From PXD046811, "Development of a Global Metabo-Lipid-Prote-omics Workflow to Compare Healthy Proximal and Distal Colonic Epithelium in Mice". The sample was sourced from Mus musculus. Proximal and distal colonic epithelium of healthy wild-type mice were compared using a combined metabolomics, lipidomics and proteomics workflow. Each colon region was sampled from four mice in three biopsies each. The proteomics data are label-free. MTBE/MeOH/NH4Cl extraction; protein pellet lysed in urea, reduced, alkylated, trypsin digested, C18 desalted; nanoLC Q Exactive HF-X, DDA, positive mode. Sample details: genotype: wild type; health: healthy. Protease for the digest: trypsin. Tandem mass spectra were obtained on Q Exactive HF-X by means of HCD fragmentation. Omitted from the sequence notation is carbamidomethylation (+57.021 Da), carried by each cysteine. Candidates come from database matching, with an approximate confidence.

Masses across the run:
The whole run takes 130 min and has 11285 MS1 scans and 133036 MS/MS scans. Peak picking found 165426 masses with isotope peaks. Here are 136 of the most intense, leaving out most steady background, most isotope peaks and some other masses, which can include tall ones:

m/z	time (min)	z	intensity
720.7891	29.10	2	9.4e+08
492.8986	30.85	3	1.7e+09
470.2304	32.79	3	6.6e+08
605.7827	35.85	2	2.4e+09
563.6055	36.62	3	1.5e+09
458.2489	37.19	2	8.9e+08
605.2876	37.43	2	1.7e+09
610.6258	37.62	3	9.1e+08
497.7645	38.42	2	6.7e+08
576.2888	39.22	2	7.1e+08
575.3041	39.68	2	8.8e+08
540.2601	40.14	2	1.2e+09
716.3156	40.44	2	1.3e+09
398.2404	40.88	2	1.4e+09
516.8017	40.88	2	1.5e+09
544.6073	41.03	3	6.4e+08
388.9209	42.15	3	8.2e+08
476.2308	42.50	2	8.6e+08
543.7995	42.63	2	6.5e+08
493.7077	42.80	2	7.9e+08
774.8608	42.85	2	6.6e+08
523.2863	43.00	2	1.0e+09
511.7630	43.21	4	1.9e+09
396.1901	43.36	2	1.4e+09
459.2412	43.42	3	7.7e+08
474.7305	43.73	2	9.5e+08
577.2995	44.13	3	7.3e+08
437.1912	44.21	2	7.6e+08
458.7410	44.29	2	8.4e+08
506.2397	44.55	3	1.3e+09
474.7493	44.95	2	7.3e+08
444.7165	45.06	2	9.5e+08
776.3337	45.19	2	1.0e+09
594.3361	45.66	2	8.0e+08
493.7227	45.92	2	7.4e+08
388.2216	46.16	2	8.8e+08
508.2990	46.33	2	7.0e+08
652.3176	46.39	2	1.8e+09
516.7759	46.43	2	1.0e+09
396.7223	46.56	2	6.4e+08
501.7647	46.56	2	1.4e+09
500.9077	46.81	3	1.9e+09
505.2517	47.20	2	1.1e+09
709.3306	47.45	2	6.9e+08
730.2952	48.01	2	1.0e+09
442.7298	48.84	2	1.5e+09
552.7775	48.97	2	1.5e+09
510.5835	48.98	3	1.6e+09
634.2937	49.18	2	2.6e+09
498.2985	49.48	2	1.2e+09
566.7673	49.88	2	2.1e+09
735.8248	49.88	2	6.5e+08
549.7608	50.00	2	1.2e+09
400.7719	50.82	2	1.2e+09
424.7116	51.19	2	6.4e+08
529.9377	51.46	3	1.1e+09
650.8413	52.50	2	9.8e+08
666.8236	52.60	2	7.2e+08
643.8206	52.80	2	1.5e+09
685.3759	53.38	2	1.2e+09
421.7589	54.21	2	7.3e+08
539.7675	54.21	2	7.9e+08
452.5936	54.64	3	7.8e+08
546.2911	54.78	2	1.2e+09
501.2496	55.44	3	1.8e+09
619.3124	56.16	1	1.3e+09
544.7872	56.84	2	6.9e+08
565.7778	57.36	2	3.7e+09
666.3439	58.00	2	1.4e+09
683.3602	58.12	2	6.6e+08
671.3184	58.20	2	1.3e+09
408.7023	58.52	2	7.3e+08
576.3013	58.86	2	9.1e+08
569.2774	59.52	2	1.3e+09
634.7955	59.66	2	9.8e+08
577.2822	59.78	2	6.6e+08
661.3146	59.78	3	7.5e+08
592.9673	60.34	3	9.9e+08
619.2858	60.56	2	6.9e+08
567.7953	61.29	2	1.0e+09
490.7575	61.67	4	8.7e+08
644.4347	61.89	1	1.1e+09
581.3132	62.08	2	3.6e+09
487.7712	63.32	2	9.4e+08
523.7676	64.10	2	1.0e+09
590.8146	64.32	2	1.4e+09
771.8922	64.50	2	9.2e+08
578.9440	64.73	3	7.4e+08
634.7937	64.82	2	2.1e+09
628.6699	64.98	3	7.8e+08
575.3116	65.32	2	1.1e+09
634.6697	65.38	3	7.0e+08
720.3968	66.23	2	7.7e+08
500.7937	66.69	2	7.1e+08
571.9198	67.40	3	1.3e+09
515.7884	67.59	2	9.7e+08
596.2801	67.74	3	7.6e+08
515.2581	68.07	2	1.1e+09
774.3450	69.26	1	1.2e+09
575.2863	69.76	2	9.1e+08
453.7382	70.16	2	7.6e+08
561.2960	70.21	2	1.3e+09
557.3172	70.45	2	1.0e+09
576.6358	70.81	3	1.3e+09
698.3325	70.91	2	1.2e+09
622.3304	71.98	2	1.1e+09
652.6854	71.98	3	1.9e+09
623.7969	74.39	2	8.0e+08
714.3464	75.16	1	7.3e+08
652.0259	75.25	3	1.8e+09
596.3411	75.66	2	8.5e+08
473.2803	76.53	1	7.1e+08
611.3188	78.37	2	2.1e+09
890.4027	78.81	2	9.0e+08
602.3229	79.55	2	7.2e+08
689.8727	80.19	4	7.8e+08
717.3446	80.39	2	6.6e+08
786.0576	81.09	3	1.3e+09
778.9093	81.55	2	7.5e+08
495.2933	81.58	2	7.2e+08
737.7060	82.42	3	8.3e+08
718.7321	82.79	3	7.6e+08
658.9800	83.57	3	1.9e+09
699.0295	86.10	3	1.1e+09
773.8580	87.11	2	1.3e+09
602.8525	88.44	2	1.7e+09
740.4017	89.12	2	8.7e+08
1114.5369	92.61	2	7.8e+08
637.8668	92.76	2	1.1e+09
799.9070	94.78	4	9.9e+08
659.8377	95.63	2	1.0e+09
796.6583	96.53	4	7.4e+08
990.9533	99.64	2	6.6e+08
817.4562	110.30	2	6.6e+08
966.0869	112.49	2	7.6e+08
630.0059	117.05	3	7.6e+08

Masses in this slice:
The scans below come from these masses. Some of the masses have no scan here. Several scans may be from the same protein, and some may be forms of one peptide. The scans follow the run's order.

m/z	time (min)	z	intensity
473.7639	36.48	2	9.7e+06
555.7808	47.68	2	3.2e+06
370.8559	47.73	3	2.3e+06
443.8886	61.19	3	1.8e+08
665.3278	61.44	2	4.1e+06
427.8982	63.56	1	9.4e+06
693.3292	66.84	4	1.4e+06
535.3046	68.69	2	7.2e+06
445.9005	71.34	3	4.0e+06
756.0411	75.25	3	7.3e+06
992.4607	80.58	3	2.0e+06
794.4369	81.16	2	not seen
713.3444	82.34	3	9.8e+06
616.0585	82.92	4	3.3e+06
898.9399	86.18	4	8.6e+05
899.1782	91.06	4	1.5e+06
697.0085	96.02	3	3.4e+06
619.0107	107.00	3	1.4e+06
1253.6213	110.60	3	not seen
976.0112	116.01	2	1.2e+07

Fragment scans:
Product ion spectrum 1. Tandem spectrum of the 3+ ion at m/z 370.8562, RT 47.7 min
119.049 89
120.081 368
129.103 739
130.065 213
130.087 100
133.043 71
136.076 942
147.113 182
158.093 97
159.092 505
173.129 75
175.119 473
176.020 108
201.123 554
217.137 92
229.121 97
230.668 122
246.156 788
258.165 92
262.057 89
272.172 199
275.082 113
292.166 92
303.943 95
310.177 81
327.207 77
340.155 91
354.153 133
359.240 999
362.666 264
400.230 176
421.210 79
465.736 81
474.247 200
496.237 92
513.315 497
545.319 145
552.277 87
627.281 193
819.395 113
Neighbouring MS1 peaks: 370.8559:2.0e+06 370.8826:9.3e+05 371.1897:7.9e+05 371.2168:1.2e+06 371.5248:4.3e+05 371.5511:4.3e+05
Interpretation: YKNCWLAR
Chance of being right: 0.99
Lower-ranked matches: -
Interpreted peaks:
m/z 175.119: y1
m/z 246.156: y2
m/z 359.240: y3
m/z 545.319: y4
m/z 819.395: y6
m/z 474.247: y7²⁺
m/z 292.166: b2
m/z 158.093: y1-NH3
m/z 465.736: y7-NH3²⁺
m/z 275.082: internal-NC
m/z 133.043: imm C(cam)
m/z 136.076: imm Y
m/z 159.092: imm W

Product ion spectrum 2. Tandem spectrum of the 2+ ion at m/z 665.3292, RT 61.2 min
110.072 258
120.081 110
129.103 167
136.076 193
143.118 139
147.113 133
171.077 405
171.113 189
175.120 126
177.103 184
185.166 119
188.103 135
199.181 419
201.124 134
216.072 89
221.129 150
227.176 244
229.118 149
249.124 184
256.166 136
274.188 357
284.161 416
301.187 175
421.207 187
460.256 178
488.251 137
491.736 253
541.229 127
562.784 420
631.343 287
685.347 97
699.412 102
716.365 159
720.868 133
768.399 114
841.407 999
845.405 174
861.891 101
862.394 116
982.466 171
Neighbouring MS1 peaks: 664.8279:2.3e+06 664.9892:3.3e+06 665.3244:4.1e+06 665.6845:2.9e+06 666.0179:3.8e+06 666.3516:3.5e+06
Interpretation: TFVHEWAHFR
Chance of being right: 0.99
Lower-ranked matches: -
Interpreted peaks:
m/z 175.120: y1
m/z 716.365: y5
m/z 845.405: y6
m/z 982.466: y7
m/z 491.736: y7²⁺
m/z 249.124: b2
m/z 221.129: a2
m/z 110.072: imm H
m/z 120.081: imm F

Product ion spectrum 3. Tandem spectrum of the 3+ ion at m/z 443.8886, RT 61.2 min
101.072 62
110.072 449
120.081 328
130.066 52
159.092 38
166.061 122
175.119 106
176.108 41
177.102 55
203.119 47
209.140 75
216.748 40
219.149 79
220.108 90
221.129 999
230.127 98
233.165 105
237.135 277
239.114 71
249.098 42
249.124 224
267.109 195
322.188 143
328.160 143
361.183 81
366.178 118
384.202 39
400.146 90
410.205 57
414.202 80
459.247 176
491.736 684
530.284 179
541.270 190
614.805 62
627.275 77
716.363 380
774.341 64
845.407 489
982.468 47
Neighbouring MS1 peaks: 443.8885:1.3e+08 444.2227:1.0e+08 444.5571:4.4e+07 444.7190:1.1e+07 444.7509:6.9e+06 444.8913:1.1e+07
Same neutral mass as scan 2, in a different charge state and at about the same time. The peaks in common include that scan's b2, y1, y5, y6, y7 and y7²⁺.
Interpretation: TFVHEWAHFR
Chance of being right: 0.99
Lower-ranked matches: -
Interpreted peaks:
m/z 175.119: y1
m/z 322.188: y2
m/z 459.247: y3
m/z 230.127: y3²⁺
m/z 530.284: y4
m/z 716.363: y5
m/z 845.407: y6
m/z 982.468: y7
m/z 491.736: y7²⁺
m/z 328.160: y7³⁺
m/z 541.270: y8²⁺
m/z 361.183: y8³⁺
m/z 614.805: y9²⁺
m/z 410.205: y9³⁺
m/z 249.124: b2
m/z 414.202: y6-H2O²⁺
m/z 221.129: a2
m/z 209.140: internal-VH-CO
m/z 237.135: internal-VH
m/z 239.114: internal-HE-CO
m/z 249.098: internal-HE-H2O
m/z 267.109: internal-HE
m/z 366.178: internal-VHE
m/z 384.202: internal-FVH
m/z 110.072: imm H
m/z 120.081: imm F
m/z 159.092: imm W

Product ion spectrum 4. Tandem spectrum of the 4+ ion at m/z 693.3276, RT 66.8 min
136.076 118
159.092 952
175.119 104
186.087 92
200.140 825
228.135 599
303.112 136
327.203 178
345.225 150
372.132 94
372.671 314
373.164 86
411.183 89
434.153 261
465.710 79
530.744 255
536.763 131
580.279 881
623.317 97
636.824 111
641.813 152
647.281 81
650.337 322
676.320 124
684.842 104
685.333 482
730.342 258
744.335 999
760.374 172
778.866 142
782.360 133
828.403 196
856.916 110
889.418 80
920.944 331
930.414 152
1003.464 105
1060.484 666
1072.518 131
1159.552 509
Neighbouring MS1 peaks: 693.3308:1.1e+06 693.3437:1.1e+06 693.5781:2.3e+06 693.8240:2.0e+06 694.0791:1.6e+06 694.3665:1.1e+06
Interpretation: CLHSVGQPLTGHGDPVGQWPCNPEK
Chance of being right: 0.90
Lower-ranked matches: -
Interpreted peaks:
m/z 647.281: y5
m/z 744.335: y6
m/z 372.671: y6²⁺
m/z 930.414: y7
m/z 465.710: y7²⁺
m/z 411.183: b3
m/z 782.360: b7
m/z 730.342: b14²⁺
m/z 778.866: b15²⁺
m/z 828.403: b16²⁺
m/z 856.916: b17²⁺
m/z 920.944: b18²⁺
m/z 676.320: b19³⁺
m/z 372.132: internal-PCN
m/z 159.092: imm W

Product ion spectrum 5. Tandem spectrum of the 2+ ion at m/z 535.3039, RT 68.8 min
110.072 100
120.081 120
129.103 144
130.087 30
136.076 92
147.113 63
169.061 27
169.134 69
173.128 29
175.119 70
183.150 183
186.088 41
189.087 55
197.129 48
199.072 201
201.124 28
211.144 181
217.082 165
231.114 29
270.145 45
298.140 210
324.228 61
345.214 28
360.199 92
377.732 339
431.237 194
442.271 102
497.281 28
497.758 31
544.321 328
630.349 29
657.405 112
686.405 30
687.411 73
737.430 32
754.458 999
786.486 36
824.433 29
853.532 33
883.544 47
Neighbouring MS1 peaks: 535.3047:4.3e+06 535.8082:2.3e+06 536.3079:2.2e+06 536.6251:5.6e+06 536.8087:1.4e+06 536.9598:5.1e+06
Interpretation: DTVPLLAGGAR
Chance of being right: 0.99
Lower-ranked matches: -
Interpreted peaks:
m/z 175.119: y1
m/z 360.199: y4
m/z 431.237: y5
m/z 544.321: y6
m/z 657.405: y7
m/z 754.458: y8
m/z 377.732: y8²⁺
m/z 853.532: y9
m/z 217.082: b2
m/z 737.430: y8-NH3
m/z 199.072: b2-H2O
m/z 298.140: b3-H2O
m/z 189.087: a2
m/z 169.134: internal-VP-CO
m/z 173.128: internal-TV-CO
m/z 183.150: internal-PL-CO
m/z 186.088: internal-AGG
m/z 197.129: internal-VP
m/z 201.124: internal-TV
m/z 211.144: internal-PL
m/z 324.228: internal-PLL

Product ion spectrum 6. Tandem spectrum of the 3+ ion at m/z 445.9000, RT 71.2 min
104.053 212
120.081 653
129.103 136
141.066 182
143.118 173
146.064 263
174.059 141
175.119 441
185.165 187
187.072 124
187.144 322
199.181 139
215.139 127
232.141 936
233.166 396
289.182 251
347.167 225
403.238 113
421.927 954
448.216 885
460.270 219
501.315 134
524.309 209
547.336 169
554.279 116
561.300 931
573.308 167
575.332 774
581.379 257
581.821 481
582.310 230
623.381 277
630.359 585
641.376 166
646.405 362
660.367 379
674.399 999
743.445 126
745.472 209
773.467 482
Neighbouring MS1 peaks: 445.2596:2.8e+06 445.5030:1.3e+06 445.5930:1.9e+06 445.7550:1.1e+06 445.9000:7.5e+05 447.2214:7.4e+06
Interpretation: [+42.0106]-MDNKLDVFRR
Chance of being right: 0.99
Lower-ranked matches: -
Interpreted peaks:
m/z 175.119: y1
m/z 289.182: y4²⁺
m/z 403.238: y6²⁺
m/z 524.309: y8²⁺
m/z 581.821: y9²⁺
m/z 174.059: b1
m/z 573.308: y9-NH3²⁺
m/z 146.064: a1
m/z 104.053: imm M
m/z 120.081: imm F
Looks chimeric with: TRVFAVVITDGR, 3+, precursor 445.26. Ions: y2 232.141, y3 347.167, y4 448.216, y5 561.300, b5 575.332, y6 660.367, b6 674.399, b7 773.467

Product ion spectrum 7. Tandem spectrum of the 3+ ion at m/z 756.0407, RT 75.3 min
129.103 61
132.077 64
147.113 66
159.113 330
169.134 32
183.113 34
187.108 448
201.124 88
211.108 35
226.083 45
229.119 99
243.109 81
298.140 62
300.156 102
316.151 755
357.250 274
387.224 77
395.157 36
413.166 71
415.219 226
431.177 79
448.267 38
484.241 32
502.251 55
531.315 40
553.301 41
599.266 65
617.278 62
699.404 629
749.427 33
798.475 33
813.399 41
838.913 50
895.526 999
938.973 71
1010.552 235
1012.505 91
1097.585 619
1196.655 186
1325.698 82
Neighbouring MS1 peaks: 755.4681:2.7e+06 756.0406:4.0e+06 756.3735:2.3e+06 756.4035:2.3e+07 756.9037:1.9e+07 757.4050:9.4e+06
Interpretation: NQFTVAQYEKFEEDYVKK
Chance of being right: 0.60
Lower-ranked matches: -
Interpreted peaks:
m/z 147.113: y1
m/z 838.913: y13²⁺
m/z 938.973: y15²⁺
m/z 1012.505: y16²⁺
m/z 243.109: b2
m/z 129.103: y1-H2O
m/z 357.250: y3-NH3
m/z 226.083: b2-NH3
Looks chimeric with: SVEVSDPVPAGDLVK, 2+, precursor 756.40. Ions: b2 187.108, b3 316.151, b4 415.219, b5 502.251, y5 531.315, b6 617.278, y7 699.404, y8 798.475, b8 813.399, y9 895.526, y10 1010.552, y11 1097.585, y12 1196.655, y13 1325.698

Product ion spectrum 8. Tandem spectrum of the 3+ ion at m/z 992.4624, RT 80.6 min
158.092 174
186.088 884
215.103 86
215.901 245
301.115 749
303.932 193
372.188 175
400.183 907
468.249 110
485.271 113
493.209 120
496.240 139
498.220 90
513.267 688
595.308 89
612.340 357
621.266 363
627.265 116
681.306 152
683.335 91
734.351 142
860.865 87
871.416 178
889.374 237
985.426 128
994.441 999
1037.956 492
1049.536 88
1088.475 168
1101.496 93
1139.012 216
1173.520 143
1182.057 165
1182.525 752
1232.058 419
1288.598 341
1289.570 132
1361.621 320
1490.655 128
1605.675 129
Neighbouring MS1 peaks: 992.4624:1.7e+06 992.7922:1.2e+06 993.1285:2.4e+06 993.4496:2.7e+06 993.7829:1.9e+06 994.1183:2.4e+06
Interpretation: NADVLVSTTSPLGN[+0.9840]DEPYTEHIGACGEK
Chance of being right: 0.98
Lower-ranked matches: -
Interpreted peaks:
m/z 493.209: y4
m/z 621.266: y6
m/z 734.351: y7
m/z 871.416: y8
m/z 1101.496: y10
m/z 1361.621: y12
m/z 681.306: y12²⁺
m/z 1490.655: y13
m/z 1605.675: y14
m/z 860.865: y15²⁺
m/z 889.374: y16²⁺
m/z 994.441: y18²⁺
m/z 1037.956: y19²⁺
m/z 1088.475: y20²⁺
m/z 1139.012: y21²⁺
m/z 1182.525: y22²⁺
m/z 1232.058: y23²⁺
m/z 1288.598: y24²⁺
m/z 186.088: b2
m/z 301.115: b3
m/z 400.183: b4
m/z 513.267: b5
m/z 612.340: b6
m/z 985.426: y18-H2O²⁺
m/z 1173.520: y22-H2O²⁺
m/z 496.240: b5-NH3
m/z 595.308: b6-NH3
m/z 158.092: a2
m/z 372.188: a4
m/z 485.271: a5
m/z 215.103: internal-DV
m/z 498.220: internal-PLGN[+0.9840]D
m/z 627.265: internal-PLGN[+0.9840]DE

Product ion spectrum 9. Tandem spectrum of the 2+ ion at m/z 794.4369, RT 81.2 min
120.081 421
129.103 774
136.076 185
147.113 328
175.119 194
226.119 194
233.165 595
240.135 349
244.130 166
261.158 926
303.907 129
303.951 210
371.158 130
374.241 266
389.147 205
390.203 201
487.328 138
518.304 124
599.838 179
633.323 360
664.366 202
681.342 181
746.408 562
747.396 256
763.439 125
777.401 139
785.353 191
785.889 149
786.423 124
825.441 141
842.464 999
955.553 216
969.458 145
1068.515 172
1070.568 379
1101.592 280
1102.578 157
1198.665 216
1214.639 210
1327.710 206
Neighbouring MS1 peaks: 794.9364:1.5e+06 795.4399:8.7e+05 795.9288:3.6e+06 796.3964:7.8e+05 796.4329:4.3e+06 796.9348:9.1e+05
Interpretation: FLEKDIPEEILNK
Chance of being right: 0.99
Lower-ranked matches: -
Interpreted peaks:
m/z 147.113: y1
m/z 374.241: y3
m/z 487.328: y4
m/z 842.464: y7
m/z 955.553: y8
m/z 1070.568: y9
m/z 1198.665: y10
m/z 599.838: y10²⁺
m/z 261.158: b2
m/z 390.203: b3
m/z 518.304: b4
m/z 633.323: b5
m/z 746.408: b6
m/z 1214.639: b10
m/z 1327.710: b11
m/z 664.366: b11²⁺
m/z 129.103: y1-H2O
m/z 244.130: y2-NH3
m/z 825.441: b7-H2O
m/z 233.165: a2
m/z 120.081: imm F

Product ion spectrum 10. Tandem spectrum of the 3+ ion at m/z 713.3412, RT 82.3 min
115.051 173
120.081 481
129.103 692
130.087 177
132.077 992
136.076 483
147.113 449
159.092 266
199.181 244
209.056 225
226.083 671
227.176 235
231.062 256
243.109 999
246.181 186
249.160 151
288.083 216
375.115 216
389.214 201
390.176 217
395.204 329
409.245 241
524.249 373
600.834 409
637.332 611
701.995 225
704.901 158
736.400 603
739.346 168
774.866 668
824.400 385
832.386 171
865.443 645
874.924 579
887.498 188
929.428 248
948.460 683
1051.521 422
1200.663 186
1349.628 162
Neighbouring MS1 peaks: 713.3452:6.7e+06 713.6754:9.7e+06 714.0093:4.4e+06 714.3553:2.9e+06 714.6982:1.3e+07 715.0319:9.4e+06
Interpretation: NQFTVAQYEKFEEDYVK
Chance of being right: 0.99
Lower-ranked matches: -
Interpreted peaks:
m/z 147.113: y1
m/z 246.181: y2
m/z 409.245: y3
m/z 929.428: y7
m/z 1349.628: y10
m/z 739.346: y11²⁺
m/z 774.866: y12²⁺
m/z 824.400: y13²⁺
m/z 874.924: y14²⁺
m/z 948.460: y15²⁺
m/z 243.109: b2
m/z 390.176: b3
m/z 129.103: y1-H2O
m/z 130.087: y1-NH3
m/z 226.083: b2-NH3
m/z 120.081: imm F
m/z 136.076: imm Y
Looks chimeric with: DDGSWEVIEGYR, 2+, precursor 713.32. Ions: b2 231.062, b3 288.083, b4 375.115, y3 395.204, y4 524.249, y5 637.332, y6 736.400, y7 865.443, y8 1051.521

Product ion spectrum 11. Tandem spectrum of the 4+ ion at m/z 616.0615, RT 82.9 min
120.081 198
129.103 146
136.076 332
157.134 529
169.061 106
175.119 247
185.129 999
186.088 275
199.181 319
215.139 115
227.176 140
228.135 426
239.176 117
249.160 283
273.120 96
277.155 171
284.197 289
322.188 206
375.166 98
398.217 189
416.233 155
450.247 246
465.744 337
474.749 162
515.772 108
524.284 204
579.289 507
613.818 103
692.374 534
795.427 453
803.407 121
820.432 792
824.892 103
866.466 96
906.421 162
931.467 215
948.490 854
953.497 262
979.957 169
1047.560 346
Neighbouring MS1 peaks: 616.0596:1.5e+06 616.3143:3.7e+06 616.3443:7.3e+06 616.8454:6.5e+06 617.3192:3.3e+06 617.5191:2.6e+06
Interpretation: ILYLFYEDMKENPKCEIQK
Chance of being right: 0.60
Lower-ranked matches: -
Interpreted peaks:
m/z 824.892: y13²⁺
m/z 906.421: y14²⁺
m/z 979.957: y15²⁺
m/z 227.176: b2
m/z 129.103: y1-H2O
m/z 199.181: a2
m/z 120.081: imm F
m/z 136.076: imm Y
Looks chimeric with: ALVQQLEQFR, 2+, precursor 616.35. Ions: y1 175.119, b2 185.129, b3 284.197, y2 322.188, y3 450.247, y4 579.289, y5 692.374, y6 820.432, y7 948.490, y8 1047.560

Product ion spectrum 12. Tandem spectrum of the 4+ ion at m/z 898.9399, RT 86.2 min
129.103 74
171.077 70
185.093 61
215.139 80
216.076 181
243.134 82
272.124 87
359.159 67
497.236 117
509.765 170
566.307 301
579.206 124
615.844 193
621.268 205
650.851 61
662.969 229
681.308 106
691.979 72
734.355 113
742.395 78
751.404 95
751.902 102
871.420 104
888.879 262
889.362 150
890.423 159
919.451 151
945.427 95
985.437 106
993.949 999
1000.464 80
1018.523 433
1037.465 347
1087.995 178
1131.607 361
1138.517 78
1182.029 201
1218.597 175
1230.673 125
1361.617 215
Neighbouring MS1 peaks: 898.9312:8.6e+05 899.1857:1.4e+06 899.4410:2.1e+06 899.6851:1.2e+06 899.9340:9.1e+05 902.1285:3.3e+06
Against scan 8, the neutral mass is about 617.37 Da heavier. Recurring here: that scan's y6, y7, y8, y12 and y12²⁺.
Interpretation: LETFKNADVLVSTTSPLGNDEPYTEHIGACGEK
Chance of being right: 0.90
Lower-ranked matches: -
Interpreted peaks:
m/z 621.268: y6
m/z 734.355: y7
m/z 871.420: y8
m/z 1000.464: y9
m/z 1361.617: y12
m/z 681.308: y12²⁺
m/z 888.879: y16²⁺
m/z 945.427: y17²⁺
m/z 993.949: y18²⁺
m/z 662.969: y18³⁺
m/z 1037.465: y19²⁺
m/z 691.979: y19³⁺
m/z 1087.995: y20²⁺
m/z 1138.517: y21²⁺
m/z 1182.029: y22²⁺
m/z 243.134: b2
m/z 919.451: b8
m/z 1018.523: b9
m/z 509.765: b9²⁺
m/z 1131.607: b10
m/z 566.307: b10²⁺
m/z 1230.673: b11
m/z 615.844: b11²⁺
m/z 129.103: y1-H2O
m/z 985.437: y18-NH3²⁺
m/z 650.851: b12-NH3²⁺
m/z 751.404: b14-H2O²⁺
m/z 215.139: a2
m/z 185.093: internal-SP
m/z 497.236: internal-PLGND
m/z 751.902: b14-H2O²⁺ 13C

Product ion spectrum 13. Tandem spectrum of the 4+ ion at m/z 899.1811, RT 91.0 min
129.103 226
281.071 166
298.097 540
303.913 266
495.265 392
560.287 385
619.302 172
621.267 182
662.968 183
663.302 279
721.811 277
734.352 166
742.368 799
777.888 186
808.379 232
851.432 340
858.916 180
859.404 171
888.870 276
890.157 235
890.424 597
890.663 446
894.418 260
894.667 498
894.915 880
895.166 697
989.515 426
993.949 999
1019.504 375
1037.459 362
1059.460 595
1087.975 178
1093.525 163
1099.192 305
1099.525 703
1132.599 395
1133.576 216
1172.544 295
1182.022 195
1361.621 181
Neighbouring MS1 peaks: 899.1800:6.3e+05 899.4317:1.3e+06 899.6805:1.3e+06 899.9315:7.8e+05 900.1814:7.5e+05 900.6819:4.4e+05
Against scan 12, the neutral mass is about 0.96 Da heavier. The peaks in common include that scan's y7, y12, y16²⁺, y18²⁺, y18³⁺, y19²⁺, y20²⁺ and y22²⁺. Shifted by that mass: scan 12's b9 to 1019.504.
Interpretation: LETFKN[+0.9840]ADVLVSTTSPLGNDEPYTEHIGACGEK
Chance of being right: 0.75
Lower-ranked matches: -
Interpreted peaks:
m/z 621.267: y6
m/z 734.352: y7
m/z 1361.621: y12
m/z 888.870: y16²⁺
m/z 993.949: y18²⁺
m/z 662.968: y18³⁺
m/z 1037.459: y19²⁺
m/z 1087.975: y20²⁺
m/z 1182.022: y22²⁺
m/z 1019.504: b9
m/z 1132.599: b10
m/z 129.103: y1-H2O
m/z 894.667: p-H2O⁴⁺
m/z 894.915: p-NH3⁴⁺
m/z 663.302: y18³⁺ 13C
m/z 895.166: p-NH3⁴⁺ 13C

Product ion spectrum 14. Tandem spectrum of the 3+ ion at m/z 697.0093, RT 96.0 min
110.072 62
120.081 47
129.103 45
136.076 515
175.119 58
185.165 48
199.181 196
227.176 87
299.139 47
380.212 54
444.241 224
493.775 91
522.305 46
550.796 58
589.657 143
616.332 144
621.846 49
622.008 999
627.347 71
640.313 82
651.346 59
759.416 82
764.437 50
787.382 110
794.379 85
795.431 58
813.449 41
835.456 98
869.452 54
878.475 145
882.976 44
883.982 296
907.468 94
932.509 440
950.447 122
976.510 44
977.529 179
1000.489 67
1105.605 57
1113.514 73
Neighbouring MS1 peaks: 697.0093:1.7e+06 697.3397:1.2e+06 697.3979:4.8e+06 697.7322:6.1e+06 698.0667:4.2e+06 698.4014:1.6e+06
Interpretation: NAKDVVVSYYYFYQMAK
Chance of being right: 0.90
Lower-ranked matches: -
Interpreted peaks:
m/z 640.313: y5
m/z 787.382: y6
m/z 950.447: y7
m/z 1113.514: y8
m/z 627.347: b6
m/z 813.449: b8
m/z 976.510: b9
m/z 129.103: y1-H2O
m/z 795.431: b8-H2O
m/z 120.081: imm F
m/z 136.076: imm Y

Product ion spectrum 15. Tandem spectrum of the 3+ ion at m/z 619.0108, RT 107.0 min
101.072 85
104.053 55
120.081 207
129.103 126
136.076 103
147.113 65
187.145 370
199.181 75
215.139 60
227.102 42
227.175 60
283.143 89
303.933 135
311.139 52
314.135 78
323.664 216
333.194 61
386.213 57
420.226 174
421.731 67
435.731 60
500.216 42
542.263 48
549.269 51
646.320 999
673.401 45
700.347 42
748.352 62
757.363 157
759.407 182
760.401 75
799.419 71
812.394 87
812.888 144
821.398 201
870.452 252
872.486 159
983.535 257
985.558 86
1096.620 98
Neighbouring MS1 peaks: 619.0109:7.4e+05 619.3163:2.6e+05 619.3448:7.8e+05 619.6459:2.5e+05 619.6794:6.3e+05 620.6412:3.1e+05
Interpretation: FYFKNVAILIPESWK
Chance of being right: 0.99
Lower-ranked matches: -
Interpreted peaks:
m/z 147.113: y1
m/z 333.194: y2
m/z 420.226: y3
m/z 549.269: y4
m/z 646.320: y5
m/z 323.664: y5²⁺
m/z 759.407: y6
m/z 872.486: y7
m/z 311.139: b2
m/z 700.347: b5
m/z 799.419: b6
m/z 870.452: b7
m/z 435.731: b7²⁺
m/z 983.535: b8
m/z 1096.620: b9
m/z 129.103: y1-H2O
m/z 283.143: a2
m/z 199.181: internal-IL-CO
m/z 227.102: internal-PE
m/z 227.175: internal-IL
m/z 314.135: internal-PES
m/z 500.216: internal-PESW
m/z 120.081: imm F
m/z 136.076: imm Y

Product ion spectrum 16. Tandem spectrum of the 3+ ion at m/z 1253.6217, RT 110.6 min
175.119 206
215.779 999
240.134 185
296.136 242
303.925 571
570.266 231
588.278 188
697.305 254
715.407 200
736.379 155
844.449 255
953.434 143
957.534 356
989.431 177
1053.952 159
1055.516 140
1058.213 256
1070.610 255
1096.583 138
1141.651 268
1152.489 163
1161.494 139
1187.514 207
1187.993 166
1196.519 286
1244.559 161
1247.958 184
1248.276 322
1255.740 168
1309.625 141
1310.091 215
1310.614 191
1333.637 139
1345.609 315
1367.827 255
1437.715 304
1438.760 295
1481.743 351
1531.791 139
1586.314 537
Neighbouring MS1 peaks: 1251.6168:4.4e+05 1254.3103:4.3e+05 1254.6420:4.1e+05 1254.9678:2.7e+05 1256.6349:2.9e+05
Interpretation: SAHLCQPEGIHICDGTEAENTAILALLEEQGLIR
Chance of being right: 0.90
Lower-ranked matches: -
Interpreted peaks:
m/z 175.119: y1
m/z 715.407: y6
m/z 844.449: y7
m/z 957.534: y8
m/z 1070.610: y9
m/z 1141.651: y10
m/z 1367.827: y12
m/z 1531.791: y28²⁺
m/z 296.136: b3
m/z 697.305: b6
m/z 1196.519: b22²⁺
m/z 1309.625: b24²⁺
m/z 1152.489: b21-NH3²⁺
m/z 1187.514: b22-H2O²⁺
m/z 1187.993: b22-NH3²⁺
m/z 1244.559: b23-NH3²⁺
m/z 1247.958: p-NH3³⁺

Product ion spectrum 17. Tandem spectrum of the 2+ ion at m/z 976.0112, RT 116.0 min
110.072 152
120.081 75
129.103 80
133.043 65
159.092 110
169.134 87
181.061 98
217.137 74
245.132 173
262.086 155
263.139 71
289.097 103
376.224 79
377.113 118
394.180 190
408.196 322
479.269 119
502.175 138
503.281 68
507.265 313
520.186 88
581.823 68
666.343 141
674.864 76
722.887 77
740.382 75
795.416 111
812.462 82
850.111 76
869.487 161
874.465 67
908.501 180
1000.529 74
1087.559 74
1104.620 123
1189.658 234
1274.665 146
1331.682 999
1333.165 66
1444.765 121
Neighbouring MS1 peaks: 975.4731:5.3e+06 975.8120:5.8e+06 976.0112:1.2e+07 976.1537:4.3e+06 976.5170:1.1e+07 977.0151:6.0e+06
Interpretation: IMYVLPFSMGPVGSPLSR
Chance of being right: 0.90
Lower-ranked matches: -
Interpreted peaks:
m/z 812.462: y8
m/z 869.487: y9
m/z 1000.529: y10
m/z 1087.559: y11
m/z 1331.682: y13
m/z 666.343: y13²⁺
m/z 1444.765: y14
m/z 722.887: y14²⁺
m/z 245.132: b2
m/z 408.196: b3
m/z 507.265: b4
m/z 217.137: a2
m/z 479.269: a4
m/z 263.139: internal-YV
m/z 376.224: internal-YVL
m/z 394.180: internal-MYV
m/z 120.081: imm F

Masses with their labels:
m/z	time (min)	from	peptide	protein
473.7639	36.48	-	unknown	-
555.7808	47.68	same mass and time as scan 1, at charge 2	YKNCWLAR	Pck2
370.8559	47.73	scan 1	YKNCWLAR	Pck2
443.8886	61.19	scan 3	TFVHEWAHFR	Clca1
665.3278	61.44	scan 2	TFVHEWAHFR	Clca1
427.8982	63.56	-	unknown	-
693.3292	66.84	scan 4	CLHSVGQPLTGHGDPVGQWPCNPEK	Pck2
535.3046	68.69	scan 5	DTVPLLAGGAR	Pck2
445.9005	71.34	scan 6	[+42.0106]-MDNKLDVFRR	Sult1d1
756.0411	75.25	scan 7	NQFTVAQYEKFEEDYVKK (uncertain)	Sult1d1, if the peptide is right
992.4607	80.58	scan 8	NADVLVSTTSPLGN[+0.9840]DEPYTEHIGACGEK	Clca1
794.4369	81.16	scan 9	FLEKDIPEEILNK	Sult1d1
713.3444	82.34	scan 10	NQFTVAQYEKFEEDYVK	Sult1d1
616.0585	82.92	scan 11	ILYLFYEDMKENPKCEIQK (uncertain)	Sult1d1, if the peptide is right
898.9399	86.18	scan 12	LETFKNADVLVSTTSPLGNDEPYTEHIGACGEK	Clca1
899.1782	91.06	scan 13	LETFKN[+0.9840]ADVLVSTTSPLGNDEPYTEHIGACGEK (uncertain)	Clca1, if the peptide is right
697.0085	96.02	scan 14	NAKDVVVSYYYFYQMAK	Sult1d1
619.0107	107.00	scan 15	FYFKNVAILIPESWK	Clca1
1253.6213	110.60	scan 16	SAHLCQPEGIHICDGTEAENTAILALLEEQGLIR	Pck2
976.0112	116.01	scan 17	IMYVLPFSMGPVGSPLSR	Pck2

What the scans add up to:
- Scans 1, 4, 5, 16 and 17: 5 peptides of Phosphoenolpyruvate carboxykinase [GTP], mitochondrial (Pck2, Q8BH04). These scans cover residues 51-84, 89-96, 118-128, 156-173 and 210-234 of its 640 residues.
- Scans 2, 3, 8, 12 and 15: 4 peptides of Calcium-activated chloride channel regulator 1 (Clca1, Q9D7Z6). These scans cover residues 72-86, 96-128 and 153-162 of its 913 residues. Scan 13 may belong here too.
- Scans 6, 9, 10 and 14: 4 peptides of Sulfotransferase 1 family member D1 (Sult1d1, Q3UZZ6). These scans cover residues 1-10, 131-147, 210-222 and 266-282 of its 295 residues. Scans 7 and 11 may belong here too.